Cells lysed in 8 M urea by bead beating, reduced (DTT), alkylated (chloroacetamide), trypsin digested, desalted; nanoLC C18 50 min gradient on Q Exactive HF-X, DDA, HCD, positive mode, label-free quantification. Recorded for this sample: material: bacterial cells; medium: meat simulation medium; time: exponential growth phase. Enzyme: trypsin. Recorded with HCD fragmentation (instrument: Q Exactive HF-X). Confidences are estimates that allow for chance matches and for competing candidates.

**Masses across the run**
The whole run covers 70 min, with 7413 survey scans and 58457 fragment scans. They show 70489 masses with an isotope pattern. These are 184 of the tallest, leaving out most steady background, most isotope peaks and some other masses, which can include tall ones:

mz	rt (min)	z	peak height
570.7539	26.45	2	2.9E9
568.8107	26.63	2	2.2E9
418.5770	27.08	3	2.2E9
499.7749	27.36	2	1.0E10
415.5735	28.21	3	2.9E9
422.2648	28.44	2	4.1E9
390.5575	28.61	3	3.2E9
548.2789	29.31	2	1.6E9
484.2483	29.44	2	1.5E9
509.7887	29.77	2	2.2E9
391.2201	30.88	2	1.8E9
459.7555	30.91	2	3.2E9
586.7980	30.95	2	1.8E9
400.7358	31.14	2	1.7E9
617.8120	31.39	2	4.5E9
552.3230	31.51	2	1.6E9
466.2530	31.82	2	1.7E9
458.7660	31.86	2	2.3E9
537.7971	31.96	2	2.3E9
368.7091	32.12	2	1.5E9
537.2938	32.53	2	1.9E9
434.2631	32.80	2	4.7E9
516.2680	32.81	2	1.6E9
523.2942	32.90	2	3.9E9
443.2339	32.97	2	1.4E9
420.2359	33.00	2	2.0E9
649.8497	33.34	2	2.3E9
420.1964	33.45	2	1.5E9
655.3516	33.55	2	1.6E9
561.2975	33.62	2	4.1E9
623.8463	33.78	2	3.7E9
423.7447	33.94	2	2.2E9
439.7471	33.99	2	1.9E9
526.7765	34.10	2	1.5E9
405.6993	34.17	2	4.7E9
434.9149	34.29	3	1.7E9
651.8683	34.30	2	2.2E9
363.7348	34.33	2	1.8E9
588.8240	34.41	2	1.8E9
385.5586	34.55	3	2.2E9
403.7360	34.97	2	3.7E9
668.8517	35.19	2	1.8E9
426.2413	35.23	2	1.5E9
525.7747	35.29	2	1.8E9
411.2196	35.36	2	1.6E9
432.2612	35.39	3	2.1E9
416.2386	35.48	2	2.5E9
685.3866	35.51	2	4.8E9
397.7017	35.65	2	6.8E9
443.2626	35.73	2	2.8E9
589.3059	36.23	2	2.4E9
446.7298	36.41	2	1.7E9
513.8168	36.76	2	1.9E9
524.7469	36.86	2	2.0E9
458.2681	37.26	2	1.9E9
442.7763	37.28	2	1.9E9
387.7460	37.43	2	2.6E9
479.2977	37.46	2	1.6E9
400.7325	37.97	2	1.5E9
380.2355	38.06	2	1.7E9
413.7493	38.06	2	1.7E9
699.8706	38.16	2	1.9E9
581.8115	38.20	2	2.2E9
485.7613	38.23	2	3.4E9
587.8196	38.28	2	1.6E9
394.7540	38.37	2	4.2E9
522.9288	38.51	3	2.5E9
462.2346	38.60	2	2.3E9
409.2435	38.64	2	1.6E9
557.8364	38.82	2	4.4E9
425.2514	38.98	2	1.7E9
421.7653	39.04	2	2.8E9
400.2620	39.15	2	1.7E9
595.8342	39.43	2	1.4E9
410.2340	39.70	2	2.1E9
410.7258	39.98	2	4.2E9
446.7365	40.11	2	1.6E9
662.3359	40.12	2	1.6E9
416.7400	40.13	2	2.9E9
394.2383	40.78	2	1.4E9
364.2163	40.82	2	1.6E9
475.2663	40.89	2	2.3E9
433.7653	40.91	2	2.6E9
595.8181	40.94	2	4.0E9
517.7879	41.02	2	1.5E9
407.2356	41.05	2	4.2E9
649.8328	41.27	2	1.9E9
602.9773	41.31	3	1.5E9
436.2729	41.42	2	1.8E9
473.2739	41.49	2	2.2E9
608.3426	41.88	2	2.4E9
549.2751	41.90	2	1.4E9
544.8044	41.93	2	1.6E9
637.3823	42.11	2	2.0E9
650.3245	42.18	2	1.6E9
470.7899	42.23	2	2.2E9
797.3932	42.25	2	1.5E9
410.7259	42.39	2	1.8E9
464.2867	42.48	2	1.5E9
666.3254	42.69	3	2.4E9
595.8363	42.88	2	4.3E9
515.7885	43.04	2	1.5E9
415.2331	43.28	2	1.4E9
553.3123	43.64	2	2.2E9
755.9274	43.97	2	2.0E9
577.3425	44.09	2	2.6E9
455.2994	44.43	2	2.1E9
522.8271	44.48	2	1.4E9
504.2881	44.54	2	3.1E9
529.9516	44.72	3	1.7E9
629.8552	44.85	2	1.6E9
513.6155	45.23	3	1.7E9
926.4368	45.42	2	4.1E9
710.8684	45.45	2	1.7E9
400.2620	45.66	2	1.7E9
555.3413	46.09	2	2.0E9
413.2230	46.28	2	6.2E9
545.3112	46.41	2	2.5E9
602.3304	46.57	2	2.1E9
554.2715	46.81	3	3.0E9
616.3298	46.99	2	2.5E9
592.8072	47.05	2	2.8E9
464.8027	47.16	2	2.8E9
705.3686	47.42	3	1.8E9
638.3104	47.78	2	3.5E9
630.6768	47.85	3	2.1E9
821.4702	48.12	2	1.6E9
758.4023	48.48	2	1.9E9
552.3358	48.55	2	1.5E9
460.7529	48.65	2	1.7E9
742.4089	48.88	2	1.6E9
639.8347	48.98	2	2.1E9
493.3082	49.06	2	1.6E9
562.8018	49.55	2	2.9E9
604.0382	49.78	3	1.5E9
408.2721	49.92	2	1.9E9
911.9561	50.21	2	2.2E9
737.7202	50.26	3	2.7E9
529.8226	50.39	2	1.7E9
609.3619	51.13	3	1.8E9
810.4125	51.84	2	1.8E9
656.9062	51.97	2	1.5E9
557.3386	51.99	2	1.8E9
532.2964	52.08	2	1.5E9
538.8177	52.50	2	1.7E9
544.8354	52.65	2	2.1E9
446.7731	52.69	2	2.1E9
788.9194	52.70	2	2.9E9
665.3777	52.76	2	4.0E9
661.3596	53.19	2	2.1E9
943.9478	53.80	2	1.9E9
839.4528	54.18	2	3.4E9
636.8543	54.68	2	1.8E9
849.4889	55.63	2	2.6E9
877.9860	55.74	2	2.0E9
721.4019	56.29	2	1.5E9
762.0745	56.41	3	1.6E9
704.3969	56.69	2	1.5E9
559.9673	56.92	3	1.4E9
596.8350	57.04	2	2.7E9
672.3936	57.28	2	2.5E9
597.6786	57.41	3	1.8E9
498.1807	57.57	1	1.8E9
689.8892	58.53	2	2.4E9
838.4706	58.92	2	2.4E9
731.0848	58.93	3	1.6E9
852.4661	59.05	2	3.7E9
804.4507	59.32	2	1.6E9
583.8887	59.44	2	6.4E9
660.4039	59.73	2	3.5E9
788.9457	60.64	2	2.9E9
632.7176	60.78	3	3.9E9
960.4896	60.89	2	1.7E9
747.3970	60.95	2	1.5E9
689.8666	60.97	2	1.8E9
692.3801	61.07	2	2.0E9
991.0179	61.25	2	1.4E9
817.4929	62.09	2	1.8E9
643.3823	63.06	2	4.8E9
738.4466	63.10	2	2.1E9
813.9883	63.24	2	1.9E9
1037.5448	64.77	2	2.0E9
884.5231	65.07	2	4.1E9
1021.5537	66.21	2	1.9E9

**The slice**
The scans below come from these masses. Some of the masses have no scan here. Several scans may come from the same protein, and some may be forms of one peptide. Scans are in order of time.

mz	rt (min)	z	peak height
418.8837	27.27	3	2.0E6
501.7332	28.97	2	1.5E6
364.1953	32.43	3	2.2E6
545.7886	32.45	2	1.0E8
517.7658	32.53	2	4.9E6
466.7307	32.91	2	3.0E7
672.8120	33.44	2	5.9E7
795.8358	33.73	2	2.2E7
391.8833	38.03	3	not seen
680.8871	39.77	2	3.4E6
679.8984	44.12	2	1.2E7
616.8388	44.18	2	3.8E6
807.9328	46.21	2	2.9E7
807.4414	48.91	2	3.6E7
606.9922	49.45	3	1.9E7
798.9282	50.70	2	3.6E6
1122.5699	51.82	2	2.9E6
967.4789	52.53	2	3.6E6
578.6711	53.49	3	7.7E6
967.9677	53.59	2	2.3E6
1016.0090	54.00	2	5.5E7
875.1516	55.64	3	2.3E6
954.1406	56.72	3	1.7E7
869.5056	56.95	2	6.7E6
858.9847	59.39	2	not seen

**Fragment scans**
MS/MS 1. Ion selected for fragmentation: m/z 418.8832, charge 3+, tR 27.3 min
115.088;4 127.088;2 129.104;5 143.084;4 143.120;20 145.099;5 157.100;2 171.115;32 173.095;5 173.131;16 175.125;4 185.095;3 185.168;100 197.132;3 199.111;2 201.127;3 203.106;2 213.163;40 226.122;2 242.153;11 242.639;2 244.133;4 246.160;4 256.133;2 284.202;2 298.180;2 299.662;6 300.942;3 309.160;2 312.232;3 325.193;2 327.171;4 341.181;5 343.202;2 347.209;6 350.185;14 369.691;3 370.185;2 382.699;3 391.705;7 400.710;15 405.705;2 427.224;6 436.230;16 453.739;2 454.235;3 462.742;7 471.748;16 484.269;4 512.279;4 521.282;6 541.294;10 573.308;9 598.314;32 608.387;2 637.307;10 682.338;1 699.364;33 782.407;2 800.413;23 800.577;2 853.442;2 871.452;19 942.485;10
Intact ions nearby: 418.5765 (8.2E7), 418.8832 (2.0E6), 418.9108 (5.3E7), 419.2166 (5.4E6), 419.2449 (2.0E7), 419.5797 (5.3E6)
Peaks accounted for: nothing assigned
Best candidate: not identified

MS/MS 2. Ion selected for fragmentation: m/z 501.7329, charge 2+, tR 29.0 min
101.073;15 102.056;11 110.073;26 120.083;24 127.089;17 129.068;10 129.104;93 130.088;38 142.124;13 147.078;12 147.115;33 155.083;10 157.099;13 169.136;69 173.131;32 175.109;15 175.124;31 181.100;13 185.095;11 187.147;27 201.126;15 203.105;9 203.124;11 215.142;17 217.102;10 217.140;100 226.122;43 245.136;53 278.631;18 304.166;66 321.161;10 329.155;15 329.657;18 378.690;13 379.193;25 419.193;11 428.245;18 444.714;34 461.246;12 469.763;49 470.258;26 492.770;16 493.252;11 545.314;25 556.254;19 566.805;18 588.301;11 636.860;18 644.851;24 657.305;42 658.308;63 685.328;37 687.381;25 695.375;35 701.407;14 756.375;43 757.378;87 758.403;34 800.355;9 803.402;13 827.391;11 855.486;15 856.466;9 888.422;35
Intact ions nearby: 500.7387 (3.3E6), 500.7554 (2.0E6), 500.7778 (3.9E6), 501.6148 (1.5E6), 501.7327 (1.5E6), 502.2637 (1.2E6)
Peaks accounted for: y1 (147.115) | y5 (685.328) | y6 (800.355) | b2 (203.105) | y1-NH3 (130.088) | b2-H2O (185.095) | a2 (175.109)
Best candidate: TTDPDYYK, probability 40%
Source protein: Leucine--tRNA ligase (leuS, A0A1D2L472), if the peptide is right

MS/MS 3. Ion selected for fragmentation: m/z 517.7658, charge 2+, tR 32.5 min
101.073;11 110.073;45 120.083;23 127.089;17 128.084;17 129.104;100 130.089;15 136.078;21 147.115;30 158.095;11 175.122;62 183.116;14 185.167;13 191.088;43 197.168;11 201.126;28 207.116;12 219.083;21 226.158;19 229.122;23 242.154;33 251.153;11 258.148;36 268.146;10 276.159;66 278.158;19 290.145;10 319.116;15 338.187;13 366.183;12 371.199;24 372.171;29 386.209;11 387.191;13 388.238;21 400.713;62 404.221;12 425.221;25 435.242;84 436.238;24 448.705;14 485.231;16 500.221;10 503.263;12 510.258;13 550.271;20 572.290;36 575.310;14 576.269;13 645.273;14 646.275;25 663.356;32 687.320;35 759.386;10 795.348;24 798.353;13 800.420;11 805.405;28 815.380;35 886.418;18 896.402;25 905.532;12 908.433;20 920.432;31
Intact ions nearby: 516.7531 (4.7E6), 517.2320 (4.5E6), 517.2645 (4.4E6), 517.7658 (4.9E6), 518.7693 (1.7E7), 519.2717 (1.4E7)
Peaks accounted for: y1 (175.122) | y2 (338.187) | y3 (435.242) | y4 (550.271) | y5 (663.356) | y6 (800.420) | y6++ (400.713) | b3 (372.171) | y1-NH3 (158.095) | a2 (207.116) | int HLD (366.183) | Imm-H (110.073) | Imm-Y (136.078)
Best candidate: YAHLDPYR, probability 99%
Source protein: 3-hydroxy-3-methylglutaryl coenzyme A reductase (CNY62_01725, A0A1D2LTJ4)
Apparently also in the isolation window: M[Oxidation]AQDFSYR, 2+, precursor 517.23. Ions: b2 (219.083) | y3 (425.221) | y4 (572.290) | y5 (687.320) | y6 (815.380) | y7 (886.418)

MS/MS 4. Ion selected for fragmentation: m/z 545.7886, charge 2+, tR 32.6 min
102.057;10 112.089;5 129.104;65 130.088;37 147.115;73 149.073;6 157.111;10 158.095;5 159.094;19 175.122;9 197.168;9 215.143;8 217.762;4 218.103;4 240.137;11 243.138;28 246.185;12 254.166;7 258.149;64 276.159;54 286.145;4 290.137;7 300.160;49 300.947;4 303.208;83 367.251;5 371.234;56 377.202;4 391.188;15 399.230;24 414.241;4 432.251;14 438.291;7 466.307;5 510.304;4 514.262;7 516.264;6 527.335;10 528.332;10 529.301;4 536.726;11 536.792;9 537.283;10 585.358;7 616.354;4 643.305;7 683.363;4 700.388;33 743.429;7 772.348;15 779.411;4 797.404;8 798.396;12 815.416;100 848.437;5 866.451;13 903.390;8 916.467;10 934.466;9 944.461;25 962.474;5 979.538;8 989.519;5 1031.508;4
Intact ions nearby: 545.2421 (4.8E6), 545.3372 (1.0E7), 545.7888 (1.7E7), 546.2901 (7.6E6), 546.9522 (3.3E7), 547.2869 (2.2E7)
Peaks accounted for: y1 (147.115) | y2 (276.159) | y3 (391.188) | y8 (934.466) | b2 (254.166) | b3 (367.251) | b4 (438.291) | b5 (585.358) | b6 (700.388) | b7 (815.416) | b8 (944.461) | y1-H2O (129.104) | y1-NH3 (130.088) | y2-H2O (258.149) | b6-NH3 (683.363) | b7-H2O (797.404) | b7-NH3 (798.396) | a8 (916.467) | Imm-E (102.057) | Imm-R-NH3 (112.089)
Best candidate: RPLAFDDEK, probability 99%
Source protein: Putative oxidoreductase with thioredoxin domain (yusI, A0A1D2KKU5)

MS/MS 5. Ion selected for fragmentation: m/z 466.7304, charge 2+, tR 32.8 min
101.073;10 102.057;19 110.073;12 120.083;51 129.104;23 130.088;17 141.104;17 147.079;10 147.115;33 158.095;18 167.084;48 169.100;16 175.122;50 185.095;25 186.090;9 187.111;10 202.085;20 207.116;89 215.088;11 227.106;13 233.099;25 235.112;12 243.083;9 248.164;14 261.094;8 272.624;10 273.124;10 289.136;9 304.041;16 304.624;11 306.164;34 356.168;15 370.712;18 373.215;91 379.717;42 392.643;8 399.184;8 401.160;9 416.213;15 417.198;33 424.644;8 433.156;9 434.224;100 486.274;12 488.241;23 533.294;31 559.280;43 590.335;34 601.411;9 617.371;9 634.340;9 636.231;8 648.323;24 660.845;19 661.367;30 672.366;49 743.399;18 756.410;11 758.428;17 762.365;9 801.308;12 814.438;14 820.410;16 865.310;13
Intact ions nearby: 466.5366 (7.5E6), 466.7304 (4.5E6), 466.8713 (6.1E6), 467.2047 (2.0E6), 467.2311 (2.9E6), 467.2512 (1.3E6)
Peaks accounted for: y1 (147.115) | y3 (373.215) | y4 (488.241) | y5 (559.280) | y6 (672.366) | b2 (261.094) | y1-H2O (129.104) | y1-NH3 (130.088) | b2-H2O (243.083) | b3-H2O (356.168) | a1 (102.057) | a2 (233.099)
Best candidate: EMLADPEK, probability 99%
Source protein: Leucine--tRNA ligase (leuS, A0A1D2L472)
Apparently also in the isolation window: M[Oxidation]M[Oxidation]HGFNDVQMR, 3+, precursor 466.54. Ions: y1 (175.122) | y2 (306.164) | y3 (434.224) | y4 (533.294) | y5 (648.323) | y6 (762.365) | b7 (865.310)

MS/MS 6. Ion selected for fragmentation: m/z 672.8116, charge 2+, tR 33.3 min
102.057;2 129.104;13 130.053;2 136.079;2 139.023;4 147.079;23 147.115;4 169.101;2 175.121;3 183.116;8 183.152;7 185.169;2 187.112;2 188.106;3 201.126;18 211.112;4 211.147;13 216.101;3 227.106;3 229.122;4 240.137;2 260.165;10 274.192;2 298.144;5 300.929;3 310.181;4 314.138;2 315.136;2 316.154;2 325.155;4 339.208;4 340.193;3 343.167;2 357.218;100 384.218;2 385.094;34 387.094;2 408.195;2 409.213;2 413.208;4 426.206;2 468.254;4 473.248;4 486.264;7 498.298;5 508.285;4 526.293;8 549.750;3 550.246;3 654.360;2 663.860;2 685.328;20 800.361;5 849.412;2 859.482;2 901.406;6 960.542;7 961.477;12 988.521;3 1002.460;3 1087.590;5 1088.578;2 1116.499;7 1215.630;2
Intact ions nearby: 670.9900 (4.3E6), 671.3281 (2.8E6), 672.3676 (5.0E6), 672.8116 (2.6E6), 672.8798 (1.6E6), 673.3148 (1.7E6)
Peaks accounted for: y1 (147.115) | y2 (310.181) | y3 (473.248) | y5 (685.328) | y6 (800.361) | y7 (901.406) | y8 (1002.460) | y9 (1116.499) | b2 (229.122) | b3 (343.167) | y1-H2O (129.104) | y9-H2O++ (549.750) | y9-NH3++ (550.246) | b2-H2O (211.112) | b3-H2O (325.155) | b4-H2O (426.206) | a1 (102.057) | a2 (201.126) | int TDP (314.138) | Imm-Y (136.079)
Best candidate: EVNTTDPDYYK, probability 99%
Source protein: Leucine--tRNA ligase (leuS, A0A1D2L472)

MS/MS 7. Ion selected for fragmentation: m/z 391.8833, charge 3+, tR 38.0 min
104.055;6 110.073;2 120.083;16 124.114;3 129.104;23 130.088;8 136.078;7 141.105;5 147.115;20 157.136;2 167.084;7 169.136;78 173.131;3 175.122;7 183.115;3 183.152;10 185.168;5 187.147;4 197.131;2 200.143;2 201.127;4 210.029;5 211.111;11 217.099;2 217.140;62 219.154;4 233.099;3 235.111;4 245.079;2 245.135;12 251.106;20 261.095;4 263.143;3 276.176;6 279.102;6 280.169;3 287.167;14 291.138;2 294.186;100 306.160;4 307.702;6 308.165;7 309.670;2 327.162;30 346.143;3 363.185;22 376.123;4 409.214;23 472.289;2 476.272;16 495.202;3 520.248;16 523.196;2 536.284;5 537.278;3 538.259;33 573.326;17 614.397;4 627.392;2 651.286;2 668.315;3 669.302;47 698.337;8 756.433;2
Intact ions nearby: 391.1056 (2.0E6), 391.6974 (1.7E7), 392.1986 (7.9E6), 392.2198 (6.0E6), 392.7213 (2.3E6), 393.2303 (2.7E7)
Compared with scan 5, the neutral mass is about 241.18 Da heavier. The peaks in common include that scan's b2 and y1. Moved by the same mass: that scan's y3 to 614.397 (y5 here).
Peaks accounted for: y1 (147.115) | y5 (614.397) | y5++ (307.702) | b2 (261.095) | y1-NH3 (130.088) | a2 (233.099) | Imm-M (104.055)
Best candidate: EMLADPEKLK, probability 90%
Source protein: Leucine--tRNA ligase (leuS, A0A1D2L472)

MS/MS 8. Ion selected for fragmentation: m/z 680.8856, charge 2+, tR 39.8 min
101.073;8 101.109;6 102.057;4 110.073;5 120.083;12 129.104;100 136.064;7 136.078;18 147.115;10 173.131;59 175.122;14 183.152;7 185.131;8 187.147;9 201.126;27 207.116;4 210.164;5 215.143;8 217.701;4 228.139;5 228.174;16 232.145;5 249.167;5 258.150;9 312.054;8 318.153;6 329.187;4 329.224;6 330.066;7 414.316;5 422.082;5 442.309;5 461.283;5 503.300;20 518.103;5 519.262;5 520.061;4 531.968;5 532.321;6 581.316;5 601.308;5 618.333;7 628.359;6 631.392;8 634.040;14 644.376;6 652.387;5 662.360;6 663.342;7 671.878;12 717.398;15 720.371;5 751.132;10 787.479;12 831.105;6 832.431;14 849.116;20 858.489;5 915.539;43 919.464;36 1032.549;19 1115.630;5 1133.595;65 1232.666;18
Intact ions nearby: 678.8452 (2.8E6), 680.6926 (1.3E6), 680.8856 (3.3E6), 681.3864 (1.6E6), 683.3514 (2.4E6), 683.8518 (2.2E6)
Peaks accounted for: y1 (175.122) | y4 (503.300) | y5 (618.333) | y6 (717.398) | y7 (832.431) | y8 (919.464) | y9 (1032.549) | y10 (1133.595) | y11 (1232.666) | b2 (228.174) | b3 (329.224) | b4 (442.309) | b6 (644.376) | y5-NH3 (601.308) | b2-H2O (210.164) | a1 (101.109) | a4 (414.316) | prec-H2O++ (671.878) | int SLQ (329.187) | Imm-Q (101.073)
Best candidate: KVTLSDVDSLQR, probability 99%
Source protein: N-acetyltransferase (CNY62_03080, A0A1D2LWG5)

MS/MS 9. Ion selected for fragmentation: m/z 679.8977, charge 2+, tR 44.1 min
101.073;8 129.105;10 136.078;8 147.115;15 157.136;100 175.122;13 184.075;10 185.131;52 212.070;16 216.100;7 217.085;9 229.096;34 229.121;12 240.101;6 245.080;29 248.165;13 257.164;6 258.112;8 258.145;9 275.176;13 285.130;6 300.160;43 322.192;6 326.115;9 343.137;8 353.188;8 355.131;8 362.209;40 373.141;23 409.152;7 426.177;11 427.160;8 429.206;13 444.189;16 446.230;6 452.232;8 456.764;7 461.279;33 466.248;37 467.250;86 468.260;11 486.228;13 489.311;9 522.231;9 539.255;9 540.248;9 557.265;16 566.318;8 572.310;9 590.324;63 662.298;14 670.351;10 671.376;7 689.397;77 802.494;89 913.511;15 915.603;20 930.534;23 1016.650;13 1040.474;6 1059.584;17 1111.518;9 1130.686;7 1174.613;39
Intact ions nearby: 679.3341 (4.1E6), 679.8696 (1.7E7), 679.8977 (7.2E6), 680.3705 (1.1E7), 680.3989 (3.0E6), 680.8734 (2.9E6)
Peaks accounted for: nothing assigned
Best candidate: unassigned

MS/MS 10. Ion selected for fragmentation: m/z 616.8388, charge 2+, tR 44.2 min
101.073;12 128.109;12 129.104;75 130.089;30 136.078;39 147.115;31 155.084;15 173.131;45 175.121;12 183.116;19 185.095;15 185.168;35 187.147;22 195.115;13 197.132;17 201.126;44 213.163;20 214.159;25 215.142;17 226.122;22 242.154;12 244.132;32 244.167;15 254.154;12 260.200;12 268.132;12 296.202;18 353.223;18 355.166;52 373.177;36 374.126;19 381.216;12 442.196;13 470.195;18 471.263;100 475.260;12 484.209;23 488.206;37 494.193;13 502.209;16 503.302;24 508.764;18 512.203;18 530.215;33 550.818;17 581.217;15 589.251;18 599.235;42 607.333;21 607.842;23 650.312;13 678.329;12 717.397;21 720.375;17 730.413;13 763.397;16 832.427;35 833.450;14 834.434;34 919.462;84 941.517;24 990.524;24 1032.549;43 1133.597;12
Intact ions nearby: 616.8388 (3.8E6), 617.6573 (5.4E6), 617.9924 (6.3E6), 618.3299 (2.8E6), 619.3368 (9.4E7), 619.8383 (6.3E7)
Relative to scan 8, the neutral mass is about 128.09 Da lighter. Shared peaks include that scan's y1, y4, y6, y7, y8, y9 and y10. Moved by the same mass: scan 8's b3 to 201.126 (b2 here).
Peaks accounted for: y1 (175.121) | y4 (503.302) | y6 (717.397) | y7 (832.427) | y8 (919.462) | y9 (1032.549) | y10 (1133.597) | b2 (201.126) | b2-H2O (183.116) | b3-H2O (296.202) | a2 (173.131) | Imm-Q (101.073)
Best candidate: VTLSDVDSLQR, probability 99%
Source protein: N-acetyltransferase (CNY62_03080, A0A1D2LWG5)

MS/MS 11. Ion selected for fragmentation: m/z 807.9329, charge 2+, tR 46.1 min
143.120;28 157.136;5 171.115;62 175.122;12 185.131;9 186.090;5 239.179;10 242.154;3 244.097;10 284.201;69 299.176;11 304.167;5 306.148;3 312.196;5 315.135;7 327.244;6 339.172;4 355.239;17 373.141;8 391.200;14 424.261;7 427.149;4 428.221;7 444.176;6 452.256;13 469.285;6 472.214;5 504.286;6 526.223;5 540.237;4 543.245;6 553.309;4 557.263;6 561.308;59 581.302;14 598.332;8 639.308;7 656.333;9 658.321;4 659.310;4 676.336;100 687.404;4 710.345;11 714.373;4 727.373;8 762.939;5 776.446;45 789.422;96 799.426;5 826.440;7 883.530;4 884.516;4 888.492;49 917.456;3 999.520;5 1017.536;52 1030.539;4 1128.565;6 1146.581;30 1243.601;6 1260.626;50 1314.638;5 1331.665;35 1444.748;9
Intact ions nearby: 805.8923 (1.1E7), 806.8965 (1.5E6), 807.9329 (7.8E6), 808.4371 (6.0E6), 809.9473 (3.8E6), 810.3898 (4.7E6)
Peaks accounted for: y1 (175.122) | y2 (304.167) | y3 (391.200) | y4 (504.286) | y5 (561.308) | y6 (676.336) | y7 (789.422) | y8 (888.492) | y9 (1017.536) | y10 (1146.581) | y11 (1260.626) | y12 (1331.665) | y13 (1444.748) | b2 (171.115) | b3 (284.201) | b4 (355.239) | b5 (469.285) | b6 (598.332) | b7 (727.373) | b8 (826.440) | y6-H2O (658.321) | y6-NH3 (659.310) | y9-H2O (999.520) | y10-H2O (1128.565) | y11-NH3 (1243.601) | y12-NH3 (1314.638) | b5-NH3 (452.256) | b6-NH3 (581.302) | b7-NH3 (710.345) | a2 (143.120) | a4 (327.244) | prec-NH3++ (799.426) | int LA-CO (157.136) | int LA (185.131) | int AN (186.090) | int NE (244.097) | int LAN (299.176) | int ANE (315.135) | int NEE (373.141) | int LANE (428.221) | int ANEE (444.176) | int NEEV (472.214)
Best candidate: AVLANEEVIN[Deamidated]GLSER, probability 99%
Source protein: Leucine--tRNA ligase (leuS, A0A1D2L472)

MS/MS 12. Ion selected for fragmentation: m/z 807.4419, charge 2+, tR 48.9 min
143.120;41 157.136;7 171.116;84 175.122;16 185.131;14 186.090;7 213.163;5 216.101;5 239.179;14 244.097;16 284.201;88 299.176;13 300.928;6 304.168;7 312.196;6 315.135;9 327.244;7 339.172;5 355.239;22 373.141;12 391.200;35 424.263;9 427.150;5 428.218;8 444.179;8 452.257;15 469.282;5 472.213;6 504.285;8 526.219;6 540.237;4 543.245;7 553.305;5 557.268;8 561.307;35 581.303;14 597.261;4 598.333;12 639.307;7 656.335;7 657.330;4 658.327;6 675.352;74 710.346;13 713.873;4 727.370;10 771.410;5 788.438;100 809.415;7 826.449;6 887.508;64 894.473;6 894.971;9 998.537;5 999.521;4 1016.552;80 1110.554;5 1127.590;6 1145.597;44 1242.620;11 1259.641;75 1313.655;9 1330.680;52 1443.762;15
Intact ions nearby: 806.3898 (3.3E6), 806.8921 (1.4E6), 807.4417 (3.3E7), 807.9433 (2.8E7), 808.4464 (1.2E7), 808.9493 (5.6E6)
Compared with scan 11, this peptide measures about 0.98 Da lighter. Recurring here: that scan's b6, b7, b8, y1, y2, y3, y4 and y5. Shifted by that mass: that scan's y6 to 675.352, y7 to 788.438, y8 to 887.508, y9 to 1016.552, y10 to 1145.597.
Peaks accounted for: y1 (175.122) | y2 (304.168) | y3 (391.200) | y4 (504.285) | y5 (561.307) | y6 (675.352) | y7 (788.438) | y8 (887.508) | y9 (1016.552) | y10 (1145.597) | y11 (1259.641) | y12 (1330.680) | y13 (1443.762) | b2 (171.116) | b3 (284.201) | b4 (355.239) | b5 (469.282) | b6 (598.333) | b7 (727.370) | b8 (826.449) | y6-NH3 (658.327) | y7-NH3 (771.410) | y9-H2O (998.537) | y9-NH3 (999.521) | y10-H2O (1127.590) | y11-NH3 (1242.620) | y12-NH3 (1313.655) | y13-NH3++ (713.873) | b5-NH3 (452.257) | b6-NH3 (581.303) | b7-NH3 (710.346) | b8-NH3 (809.415) | a2 (143.120) | a4 (327.244) | int LA-CO (157.136) | int LA (185.131) | int AN (186.090) | int VL (213.163) | int NE-CO (216.101) | int NE (244.097) | int LAN (299.176) | int ANE (315.135) | int NEE (373.141) | int LANE (428.218) | int ANEE (444.179) | int NEEV (472.213)
Best candidate: AVLANEEVINGLSER, probability 99%
Source protein: Leucine--tRNA ligase (leuS, A0A1D2L472)

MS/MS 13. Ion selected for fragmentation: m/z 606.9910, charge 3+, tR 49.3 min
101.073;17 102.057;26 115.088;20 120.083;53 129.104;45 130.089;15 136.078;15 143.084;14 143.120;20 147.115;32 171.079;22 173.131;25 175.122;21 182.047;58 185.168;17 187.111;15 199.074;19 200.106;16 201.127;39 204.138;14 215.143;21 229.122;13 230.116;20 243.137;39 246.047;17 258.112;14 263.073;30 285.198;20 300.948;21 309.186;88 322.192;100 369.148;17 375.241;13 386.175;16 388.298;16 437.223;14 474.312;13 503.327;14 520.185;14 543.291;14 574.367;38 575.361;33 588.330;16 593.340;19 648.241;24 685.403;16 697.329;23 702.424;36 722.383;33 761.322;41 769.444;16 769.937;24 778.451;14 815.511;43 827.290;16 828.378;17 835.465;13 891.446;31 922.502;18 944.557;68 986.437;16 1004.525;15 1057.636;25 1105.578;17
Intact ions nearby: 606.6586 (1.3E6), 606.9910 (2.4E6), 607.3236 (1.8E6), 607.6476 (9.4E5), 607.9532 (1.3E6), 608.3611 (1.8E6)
Peaks accounted for: y1 (147.115) | y3 (388.298) | y4 (503.327) | y5 (574.367) | y6 (702.424) | y7 (815.511) | y8 (944.557) | y9 (1057.636) | y13++ (778.451) | b2 (263.073) | b4 (520.185) | b5 (648.241) | b6 (761.322) | y1-H2O (129.104) | y1-NH3 (130.089) | y6-NH3 (685.403) | y13-H2O++ (769.444) | y13-NH3++ (769.937) | b2-CH4SO (199.074) | b6-CH4SO (697.329) | b8-NH3 (986.437) | int QEQ (386.175) | Imm-Q (101.073) | Imm-E (102.057)
Best candidate: DM[Oxidation]QEQLIELQADLKK picked at isotope +1, probability 90%
Source protein: Quaternary amine transport ATP-binding protein (opuAA, A0A1D2KA31)

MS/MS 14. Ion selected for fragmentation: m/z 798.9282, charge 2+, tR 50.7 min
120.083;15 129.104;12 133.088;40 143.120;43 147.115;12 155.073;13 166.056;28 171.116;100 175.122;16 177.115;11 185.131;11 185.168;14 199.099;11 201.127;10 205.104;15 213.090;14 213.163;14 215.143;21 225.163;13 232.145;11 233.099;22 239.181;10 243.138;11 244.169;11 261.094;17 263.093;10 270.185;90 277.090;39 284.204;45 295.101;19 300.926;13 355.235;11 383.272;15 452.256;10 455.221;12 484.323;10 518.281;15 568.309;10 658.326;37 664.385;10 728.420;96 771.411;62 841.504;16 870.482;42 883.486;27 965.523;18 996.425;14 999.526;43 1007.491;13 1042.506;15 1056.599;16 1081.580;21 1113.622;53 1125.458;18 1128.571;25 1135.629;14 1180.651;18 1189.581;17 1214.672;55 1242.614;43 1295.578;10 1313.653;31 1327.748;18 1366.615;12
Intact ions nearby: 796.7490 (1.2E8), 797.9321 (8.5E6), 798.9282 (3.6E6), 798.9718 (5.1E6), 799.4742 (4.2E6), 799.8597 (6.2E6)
Compared with scan 12, this peptide measures about 17.03 Da lighter. The peaks in common include scan 12's b2, b3, b4 and y1. Moved by the same mass: scan 12's y6 to 658.326, y7 to 771.411, y8 to 870.482, y9 to 999.526, y10 to 1128.571.
Peaks accounted for: y1 (175.122) | y6 (658.326) | y7 (771.411) | y8 (870.482) | y9 (999.526) | y10 (1128.571) | y11 (1242.614) | y12 (1313.653) | b2 (171.116) | b3 (284.204) | b4 (355.235) | b5-NH3 (452.256) | a2 (143.120)
Best candidate: AVLANEEVIN[Ammonia-loss]GLSER, probability 70%
Source protein: Leucine--tRNA ligase (leuS, A0A1D2L472), if the peptide is right

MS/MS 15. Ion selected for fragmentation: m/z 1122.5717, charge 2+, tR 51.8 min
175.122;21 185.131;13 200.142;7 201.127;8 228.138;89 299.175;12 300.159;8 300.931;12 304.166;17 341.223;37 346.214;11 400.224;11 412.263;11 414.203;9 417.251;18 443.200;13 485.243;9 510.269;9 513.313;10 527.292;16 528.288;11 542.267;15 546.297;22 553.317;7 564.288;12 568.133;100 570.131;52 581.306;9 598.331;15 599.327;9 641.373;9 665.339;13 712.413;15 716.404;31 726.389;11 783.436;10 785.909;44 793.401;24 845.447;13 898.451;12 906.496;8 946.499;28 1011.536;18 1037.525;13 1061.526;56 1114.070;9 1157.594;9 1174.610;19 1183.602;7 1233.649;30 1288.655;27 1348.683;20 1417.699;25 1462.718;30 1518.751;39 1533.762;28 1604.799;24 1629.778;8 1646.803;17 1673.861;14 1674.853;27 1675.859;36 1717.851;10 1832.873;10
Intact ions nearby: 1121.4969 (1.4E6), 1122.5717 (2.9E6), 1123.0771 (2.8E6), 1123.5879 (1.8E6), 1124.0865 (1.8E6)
Peaks accounted for: y1 (175.122) | y2 (304.166) | y3 (417.251) | y4 (546.297) | y6 (716.404) | y7 (845.447) | y8 (946.499) | y9 (1061.526) | y10 (1174.610) | y11 (1288.655) | y12 (1417.699) | y13 (1518.751) | y14 (1646.803) | y15 (1717.851) | y16 (1832.873) | b2 (228.138) | b3 (341.223) | b4 (412.263) | b5 (527.292) | b6 (598.331) | b7 (726.389) | b11 (1183.602) | y3-NH3 (400.224) | y4-H2O (528.288) | y5-H2O (641.373) | y10-NH3 (1157.594) | y14-NH3 (1629.778) | b6-NH3 (581.306) | a2 (200.142) | int IA (185.131) | int NIA (299.175) | int IAD (300.159) | int NIAD (414.203)
Best candidate: LNIADAQTENIDTEGLEIER, probability 99%
Source protein: N-acetyltransferase (CNY62_03080, A0A1D2LWG5)

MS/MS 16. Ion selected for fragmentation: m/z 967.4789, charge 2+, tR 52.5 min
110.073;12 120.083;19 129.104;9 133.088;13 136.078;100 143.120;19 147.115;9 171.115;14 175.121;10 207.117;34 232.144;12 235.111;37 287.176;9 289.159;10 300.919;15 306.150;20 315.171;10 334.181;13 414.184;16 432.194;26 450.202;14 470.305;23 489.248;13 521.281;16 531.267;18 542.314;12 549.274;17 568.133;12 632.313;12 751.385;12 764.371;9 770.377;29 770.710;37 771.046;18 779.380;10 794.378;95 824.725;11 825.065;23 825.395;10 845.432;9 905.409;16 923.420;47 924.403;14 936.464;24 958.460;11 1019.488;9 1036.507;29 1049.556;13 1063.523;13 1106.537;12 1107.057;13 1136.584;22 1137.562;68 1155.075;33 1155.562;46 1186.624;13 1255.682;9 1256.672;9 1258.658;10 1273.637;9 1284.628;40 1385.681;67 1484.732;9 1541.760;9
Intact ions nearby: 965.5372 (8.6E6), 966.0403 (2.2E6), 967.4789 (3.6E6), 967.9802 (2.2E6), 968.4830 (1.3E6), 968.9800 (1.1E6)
Peaks accounted for: y1 (147.115) | y7 (794.378) | y8 (923.420) | y9 (1036.507) | y10 (1137.562) | y11 (1284.628) | y12 (1385.681) | y13 (1484.732) | y14 (1541.760) | b2 (235.111) | b3 (306.150) | b5 (450.202) | b6 (549.274) | y1-H2O (129.104) | y8-H2O (905.409) | y9-NH3 (1019.488) | b5-H2O (432.194) | b6-H2O (531.267) | b7-H2O (632.313) | b8-H2O (779.380) | a2 (207.117) | a6 (521.281) | prec-H2O++ (958.460) | int ASGV (315.171) | Imm-F (120.083) | Imm-Y (136.078)
Best candidate: SFASGVTFTIEPNGSYEK, probability 99%
Source protein: Putative lipase/esterase (BTBSAS_150013, A0A2X0QFF0)

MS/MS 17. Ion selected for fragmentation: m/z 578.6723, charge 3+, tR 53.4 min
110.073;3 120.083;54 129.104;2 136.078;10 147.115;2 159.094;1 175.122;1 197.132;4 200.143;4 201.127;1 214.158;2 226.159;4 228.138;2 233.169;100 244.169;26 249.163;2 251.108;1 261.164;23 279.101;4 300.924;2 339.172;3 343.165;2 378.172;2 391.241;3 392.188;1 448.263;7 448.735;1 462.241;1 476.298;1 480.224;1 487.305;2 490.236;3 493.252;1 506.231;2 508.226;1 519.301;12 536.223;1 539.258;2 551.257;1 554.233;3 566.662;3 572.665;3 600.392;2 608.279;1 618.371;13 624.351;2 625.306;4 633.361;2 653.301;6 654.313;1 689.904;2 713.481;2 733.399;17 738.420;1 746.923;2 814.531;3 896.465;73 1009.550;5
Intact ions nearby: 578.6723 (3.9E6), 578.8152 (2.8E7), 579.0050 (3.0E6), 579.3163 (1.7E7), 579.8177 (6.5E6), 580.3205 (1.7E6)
Peaks accounted for: y1 (175.122) | y4 (487.305) | y5 (600.392) | y6 (713.481) | y7 (814.531) | y8++ (476.298) | y11++ (633.361) | y12++ (689.904) | y13++ (746.923) | b11++ (624.351) | y13-NH3++ (738.420) | b3-NH3 (339.172) | a2 (214.158) | prec-H2O+++ (572.665) | Imm-H (110.073)
Best candidate: QLNLENAHTIIAQLR, probability 90%
Source protein: 3-hydroxy-3-methylglutaryl coenzyme A reductase (CNY62_01725, A0A1D2LTJ4)
Apparently also in the isolation window: FIYDVAGFPK, 2+, precursor 578.81. Ions: y1 (147.115) | y2 (244.169) | b2 (261.164) | y3 (391.241) | y4 (448.263) | y5 (519.301) | b4 (539.258) | y6 (618.371) | y7 (733.399) | y8 (896.465) | y9 (1009.550)

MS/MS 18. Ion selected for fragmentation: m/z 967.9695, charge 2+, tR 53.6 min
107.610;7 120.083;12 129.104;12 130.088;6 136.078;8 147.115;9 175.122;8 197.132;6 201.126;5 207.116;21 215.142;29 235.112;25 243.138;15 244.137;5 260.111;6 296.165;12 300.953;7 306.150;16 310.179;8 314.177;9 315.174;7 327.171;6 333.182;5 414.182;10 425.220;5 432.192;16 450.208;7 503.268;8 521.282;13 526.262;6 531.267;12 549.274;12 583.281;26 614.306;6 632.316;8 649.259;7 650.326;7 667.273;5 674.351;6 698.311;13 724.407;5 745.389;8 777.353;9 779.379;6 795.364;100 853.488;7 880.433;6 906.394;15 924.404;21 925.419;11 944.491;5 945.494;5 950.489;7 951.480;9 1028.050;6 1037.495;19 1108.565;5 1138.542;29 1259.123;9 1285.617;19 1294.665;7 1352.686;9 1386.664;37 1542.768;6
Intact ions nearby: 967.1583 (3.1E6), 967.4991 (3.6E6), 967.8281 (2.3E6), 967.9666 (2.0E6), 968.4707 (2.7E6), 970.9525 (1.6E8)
Against scan 16, the neutral mass is about 0.98 Da heavier. Recurring here: scan 16's b2, b3, b5, b6 and y1. Shifted by that mass: that scan's y7 to 795.364, y8 to 924.404, y9 to 1037.495, y10 to 1138.542, y11 to 1285.617.
Peaks accounted for: y1 (147.115) | y4 (526.262) | y5 (583.281) | y6 (698.311) | y7 (795.364) | y8 (924.404) | y9 (1037.495) | y10 (1138.542) | y11 (1285.617) | y12 (1386.664) | y14 (1542.768) | b2 (235.112) | b3 (306.150) | b5 (450.208) | b6 (549.274) | b7 (650.326) | y1-H2O (129.104) | y1-NH3 (130.088) | y7-H2O (777.353) | y8-H2O (906.394) | b5-H2O (432.192) | b6-H2O (531.267) | b7-H2O (632.316) | b8-H2O (779.379) | b9-H2O (880.433) | a2 (207.116) | a6 (521.282) | int TI-H2O (197.132) | int VT (201.126) | int TI (215.142) | int IE (243.138) | int PN[Deamidated]GSYE (649.259) | Imm-F (120.083) | Imm-Y (136.078)
Best candidate: SFASGVTFTIEPN[Deamidated]GSYEK, probability 98%
Source protein: Putative lipase/esterase (BTBSAS_150013, A0A2X0QFF0)

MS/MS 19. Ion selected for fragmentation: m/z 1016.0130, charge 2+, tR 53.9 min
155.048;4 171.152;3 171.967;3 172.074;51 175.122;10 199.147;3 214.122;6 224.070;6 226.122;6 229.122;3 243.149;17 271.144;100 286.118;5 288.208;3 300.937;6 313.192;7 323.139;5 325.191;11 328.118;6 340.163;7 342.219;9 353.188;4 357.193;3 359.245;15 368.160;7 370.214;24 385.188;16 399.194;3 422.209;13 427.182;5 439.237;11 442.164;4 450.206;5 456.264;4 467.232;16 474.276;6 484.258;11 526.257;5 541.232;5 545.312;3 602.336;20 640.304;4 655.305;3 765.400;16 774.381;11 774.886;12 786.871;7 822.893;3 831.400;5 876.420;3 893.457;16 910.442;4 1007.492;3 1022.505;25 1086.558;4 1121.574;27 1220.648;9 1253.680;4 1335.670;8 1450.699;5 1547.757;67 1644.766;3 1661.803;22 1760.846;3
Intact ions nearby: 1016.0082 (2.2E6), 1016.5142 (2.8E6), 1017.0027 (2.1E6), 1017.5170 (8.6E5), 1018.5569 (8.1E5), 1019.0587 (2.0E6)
Peaks accounted for: y1 (175.122) | y2 (288.208) | y3 (359.245) | y4 (474.276) | y5 (545.312) | y6 (602.336) | y7 (765.400) | y8 (893.457) | y9 (1022.505) | y10 (1121.574) | y11 (1220.648) | y12 (1335.670) | y13 (1450.699) | y14 (1547.757) | y14++ (774.381) | y15 (1661.803) | y15++ (831.400) | b2 (172.074) | b3 (271.144) | b4 (370.214) | b5 (484.258) | b9 (910.442) | y3-NH3 (342.219) | y4-H2O (456.264) | y15-NH3 (1644.766) | y15-NH3++ (822.893) | b2-NH3 (155.048) | b4-NH3 (353.188) | b5-NH3 (467.232) | a3 (243.149) | prec-NH3++ (1007.492) | int VV-CO (171.152) | int VV (199.147) | int NV (214.122) | int VE (229.122) | int NVV (313.192) | int PDD (328.118) | int NPDD (442.164) | int PDDVV (526.257) | int PDDVVE (655.305) | y14++ M+1 (774.886)
Best candidate: GNVVNPDDVVEQYGADALR, probability 99%
Source protein: Leucine--tRNA ligase (leuS, A0A1D2L472)

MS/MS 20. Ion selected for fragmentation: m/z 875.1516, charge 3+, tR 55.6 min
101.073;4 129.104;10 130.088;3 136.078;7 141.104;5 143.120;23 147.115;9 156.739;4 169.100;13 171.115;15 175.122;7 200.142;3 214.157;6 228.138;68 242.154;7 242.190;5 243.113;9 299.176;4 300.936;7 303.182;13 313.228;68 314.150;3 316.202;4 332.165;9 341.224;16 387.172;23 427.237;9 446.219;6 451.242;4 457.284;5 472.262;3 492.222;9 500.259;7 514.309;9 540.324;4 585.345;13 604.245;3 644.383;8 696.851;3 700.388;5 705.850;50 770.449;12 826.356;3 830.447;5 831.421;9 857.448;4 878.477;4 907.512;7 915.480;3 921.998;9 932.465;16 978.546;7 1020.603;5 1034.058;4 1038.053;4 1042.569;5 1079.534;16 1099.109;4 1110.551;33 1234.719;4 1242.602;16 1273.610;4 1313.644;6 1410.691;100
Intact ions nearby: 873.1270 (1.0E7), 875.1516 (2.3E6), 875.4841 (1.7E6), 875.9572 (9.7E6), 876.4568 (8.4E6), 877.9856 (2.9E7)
Peaks accounted for: y1 (147.115) | y7 (770.449) | y8 (907.512) | y9 (1020.603) | y11 (1234.719) | y16++ (878.477) | y17++ (921.998) | y18++ (978.546) | y19++ (1042.569) | y20++ (1099.109) | b3 (299.176) | b4 (427.237) | b5 (540.324) | y1-H2O (129.104) | y1-NH3 (130.088) | y12-H2O++ (644.383) | y19-NH3++ (1034.058) | Imm-Q (101.073) | Imm-Y (136.078)
Best candidate: IANQLQLSTADYATIIHPQAIVDK, probability 90%
Source protein: Acetyltransferase (CNY62_09235, A0A291BZL4)
Apparently also in the isolation window: VAGIPAYFTMDAGPNVK, 2+, precursor 875.96. Ions: b2 (171.115) | b3 (228.138) | b4 (341.224) | y4 (457.284) | y5 (514.309) | y6 (585.345) | y9 (932.465) | y10 (1079.534) | y11 (1242.602) | y12 (1313.644) | y13 (1410.691)

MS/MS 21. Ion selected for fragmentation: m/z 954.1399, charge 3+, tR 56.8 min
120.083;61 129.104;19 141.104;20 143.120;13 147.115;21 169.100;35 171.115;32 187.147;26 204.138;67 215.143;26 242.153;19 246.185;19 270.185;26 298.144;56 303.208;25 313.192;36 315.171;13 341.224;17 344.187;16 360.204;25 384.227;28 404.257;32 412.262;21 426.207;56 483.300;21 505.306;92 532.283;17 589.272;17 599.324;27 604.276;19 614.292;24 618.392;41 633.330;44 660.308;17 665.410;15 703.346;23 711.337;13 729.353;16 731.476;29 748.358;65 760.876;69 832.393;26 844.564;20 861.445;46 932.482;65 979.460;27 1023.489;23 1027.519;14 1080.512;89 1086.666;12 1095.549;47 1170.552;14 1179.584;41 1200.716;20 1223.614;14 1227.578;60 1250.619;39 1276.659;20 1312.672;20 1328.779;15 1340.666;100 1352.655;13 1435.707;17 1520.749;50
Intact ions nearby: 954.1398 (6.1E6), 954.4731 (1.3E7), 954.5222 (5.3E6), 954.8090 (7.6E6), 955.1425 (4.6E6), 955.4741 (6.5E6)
Peaks accounted for: y1 (147.115) | y2 (246.185) | y5 (532.283) | y6 (633.330) | y7 (748.358) | y8 (861.445) | y9 (932.482) | y10 (1095.549) | y11 (1223.614) | y12 (1352.655) | y14 (1520.749) | y14++ (760.876) | b9 (1023.489) | b10 (1170.552) | b11 (1227.578) | b11++ (614.292) | b12 (1340.666) | y1-H2O (129.104) | y3-NH3 (344.187) | y13-H2O++ (703.346) | b12-CH4SO (1276.659) | a12 (1312.672) | int PAE (298.144) | int PAEQ (426.207) | int PAEQY (589.272) | int PAEQYA (660.308) | Imm-F (120.083)
Best candidate: VLHPM[Oxidation]GWDAFGLPAEQYAIDTGNDVK, probability 99%
Source protein: Leucine--tRNA ligase (leuS, A0A1D2L472)
Apparently also in the isolation window: TLEEGQAVTFEVEDGQR, 2+, precursor 954.46. Ions: b2 (215.143) | y3 (360.204) | y5 (604.276) | b7 (729.353) | y7 (832.393) | y8 (979.460) | y9 (1080.512) | y10 (1179.584) | y11 (1250.619) | y13 (1435.707)

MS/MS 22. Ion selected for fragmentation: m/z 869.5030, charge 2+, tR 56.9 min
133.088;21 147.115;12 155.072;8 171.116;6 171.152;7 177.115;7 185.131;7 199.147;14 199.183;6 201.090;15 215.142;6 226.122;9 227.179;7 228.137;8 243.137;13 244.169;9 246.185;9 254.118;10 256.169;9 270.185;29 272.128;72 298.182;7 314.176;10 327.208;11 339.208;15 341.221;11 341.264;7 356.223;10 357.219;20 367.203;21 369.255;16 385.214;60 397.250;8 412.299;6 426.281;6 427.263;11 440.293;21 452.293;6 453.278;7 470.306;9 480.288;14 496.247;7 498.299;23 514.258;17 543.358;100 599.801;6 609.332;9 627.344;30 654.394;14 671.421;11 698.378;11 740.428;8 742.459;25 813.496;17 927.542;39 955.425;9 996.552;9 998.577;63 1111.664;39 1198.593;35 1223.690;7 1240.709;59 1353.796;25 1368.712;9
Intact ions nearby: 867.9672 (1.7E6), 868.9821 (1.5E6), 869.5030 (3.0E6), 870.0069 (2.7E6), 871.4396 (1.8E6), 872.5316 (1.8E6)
Peaks accounted for: y1 (147.115) | y2 (246.185) | y5 (543.358) | y6 (671.421) | y7 (742.459) | y8 (813.496) | y9 (927.542) | y10 (998.577) | y11 (1111.664) | y12 (1240.709) | y13 (1353.796) | b2 (201.090) | b3 (272.128) | b4 (385.214) | b5 (498.299) | b6 (627.344) | b7 (740.428) | b10 (996.552) | y6-NH3 (654.394) | y12-NH3 (1223.690) | b3-H2O (254.118) | b4-H2O (367.203) | b5-H2O (480.288) | b6-H2O (609.332) | a4 (357.219) | a5 (470.306) | int AL (185.131) | int LI-CO (199.183) | int IE-CO (215.142) | int QP (226.122) | int LI (227.179) | int IE (243.137) | int AAL (256.169) | int PSL (298.182) | int EIA (314.176) | int LIE (356.223) | int AALI (369.255) | int PSLV (397.250) | int ALIE (427.263)
Best candidate: EAALIEIANAAQPSLVK, probability 99%
Source protein: 3-hydroxy-3-methylglutaryl coenzyme A reductase (CNY62_01725, A0A1D2LTJ4)

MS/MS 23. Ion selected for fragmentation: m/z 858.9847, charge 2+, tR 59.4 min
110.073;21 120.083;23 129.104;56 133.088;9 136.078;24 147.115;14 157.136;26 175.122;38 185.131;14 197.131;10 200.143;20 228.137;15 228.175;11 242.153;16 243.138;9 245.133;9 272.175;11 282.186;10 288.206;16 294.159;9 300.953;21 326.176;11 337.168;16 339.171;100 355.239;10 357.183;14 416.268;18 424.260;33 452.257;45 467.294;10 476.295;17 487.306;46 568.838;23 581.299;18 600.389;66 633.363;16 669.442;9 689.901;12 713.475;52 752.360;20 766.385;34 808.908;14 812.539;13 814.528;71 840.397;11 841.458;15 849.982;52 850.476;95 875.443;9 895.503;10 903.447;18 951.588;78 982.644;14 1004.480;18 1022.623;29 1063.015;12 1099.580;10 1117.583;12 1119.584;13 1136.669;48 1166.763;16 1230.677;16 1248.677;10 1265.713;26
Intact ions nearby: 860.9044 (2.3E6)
Relative to scan 17, the neutral mass is about 17.04 Da lighter. Recurring here: scan 17's y1, y4, y5, y6, y7, y8++, y11++ and y12++.
Peaks accounted for: y1 (175.122) | y2 (288.206) | y3 (416.268) | y4 (487.306) | y5 (600.389) | y6 (713.475) | y7 (814.528) | y8 (951.588) | y8++ (476.295) | y9 (1022.623) | y10 (1136.669) | y10++ (568.838) | y11 (1265.713) | y11++ (633.363) | y12++ (689.901) | b3 (339.171) | b4 (452.257) | b5 (581.299) | b7 (766.385) | b8 (903.447) | b9 (1004.480) | b10 (1117.583) | b11 (1230.677) | y8-H2O++ (467.294) | y11-NH3 (1248.677) | b10-H2O (1099.580) | a2 (197.131) | a4 (424.260) | prec-H2O++ (849.982) | prec-NH3++ (850.476) | int IA-CO (157.136) | int IA (185.131) | int LN-CO (200.143) | int LN (228.137) | int QL (242.153) | int LE (243.138) | int NLE (357.183) | Imm-H (110.073)
Best candidate: [Gln->pyro-Glu]-QLNLENAHTIIAQLR, probability 99%
Source protein: 3-hydroxy-3-methylglutaryl coenzyme A reductase (CNY62_01725, A0A1D2LTJ4)

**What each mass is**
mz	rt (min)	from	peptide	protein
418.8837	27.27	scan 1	unlabelled	-
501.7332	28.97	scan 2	TTDPDYYK (only a guess)	leuS, if the peptide is right
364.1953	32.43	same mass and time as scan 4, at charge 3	RPLAFDDEK	yusI
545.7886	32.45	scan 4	RPLAFDDEK	yusI
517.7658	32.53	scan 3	YAHLDPYR	3-hydroxy-3-methylglutaryl coenzyme A reductase (A0A1D2LTJ4)
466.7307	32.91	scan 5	EMLADPEK	leuS
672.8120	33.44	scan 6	EVNTTDPDYYK	leuS
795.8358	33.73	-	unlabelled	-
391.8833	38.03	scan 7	EMLADPEKLK	leuS
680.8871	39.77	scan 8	KVTLSDVDSLQR	N-acetyltransferase (A0A1D2LWG5)
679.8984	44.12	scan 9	unlabelled	-
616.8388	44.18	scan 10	VTLSDVDSLQR	N-acetyltransferase (A0A1D2LWG5)
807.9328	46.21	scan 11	AVLANEEVIN[Deamidated]GLSER	leuS
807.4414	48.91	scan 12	AVLANEEVINGLSER	leuS
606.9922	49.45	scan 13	DM[Oxidation]QEQLIELQADLKK picked at isotope +1	opuAA
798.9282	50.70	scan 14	AVLANEEVIN[Ammonia-loss]GLSER (uncertain)	leuS, if the peptide is right
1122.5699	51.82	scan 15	LNIADAQTENIDTEGLEIER	N-acetyltransferase (A0A1D2LWG5)
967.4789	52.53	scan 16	SFASGVTFTIEPNGSYEK	Putative lipase/esterase (A0A2X0QFF0)
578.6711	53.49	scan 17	QLNLENAHTIIAQLR	3-hydroxy-3-methylglutaryl coenzyme A reductase (A0A1D2LTJ4)
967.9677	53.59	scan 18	SFASGVTFTIEPN[Deamidated]GSYEK	Putative lipase/esterase (A0A2X0QFF0)
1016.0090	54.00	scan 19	GNVVNPDDVVEQYGADALR	leuS
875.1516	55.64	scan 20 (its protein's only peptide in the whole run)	IANQLQLSTADYATIIHPQAIVDK	Acetyltransferase (A0A291BZL4) (rests on one peptide)
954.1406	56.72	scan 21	VLHPM[Oxidation]GWDAFGLPAEQYAIDTGNDVK	leuS
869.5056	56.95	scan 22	EAALIEIANAAQPSLVK	3-hydroxy-3-methylglutaryl coenzyme A reductase (A0A1D2LTJ4)
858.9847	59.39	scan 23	[Gln->pyro-Glu]-QLNLENAHTIIAQLR	3-hydroxy-3-methylglutaryl coenzyme A reductase (A0A1D2LTJ4)

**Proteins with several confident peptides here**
- Scans 3, 17, 22 and 23: 3 peptides of 3-hydroxy-3-methylglutaryl coenzyme A reductase (CNY62_01725, A0A1D2LTJ4). These scans cover residues 129-145, 249-256 and 407-421 of its 423 residues.
- Scans 5, 6, 7, 11, 12, 19 and 21: 6 peptides of Leucine--tRNA ligase (leuS, A0A1D2L472). These scans cover residues 72-97, 123-133, 163-177, 510-519 and 582-600 of its 805 residues. Scans 2 and 14 may belong here too.
- Scans 8, 10 and 15: 3 peptides of N-acetyltransferase (CNY62_03080, A0A1D2LWG5). These scans cover residues 6-17 and 75-94 of its 172 residues.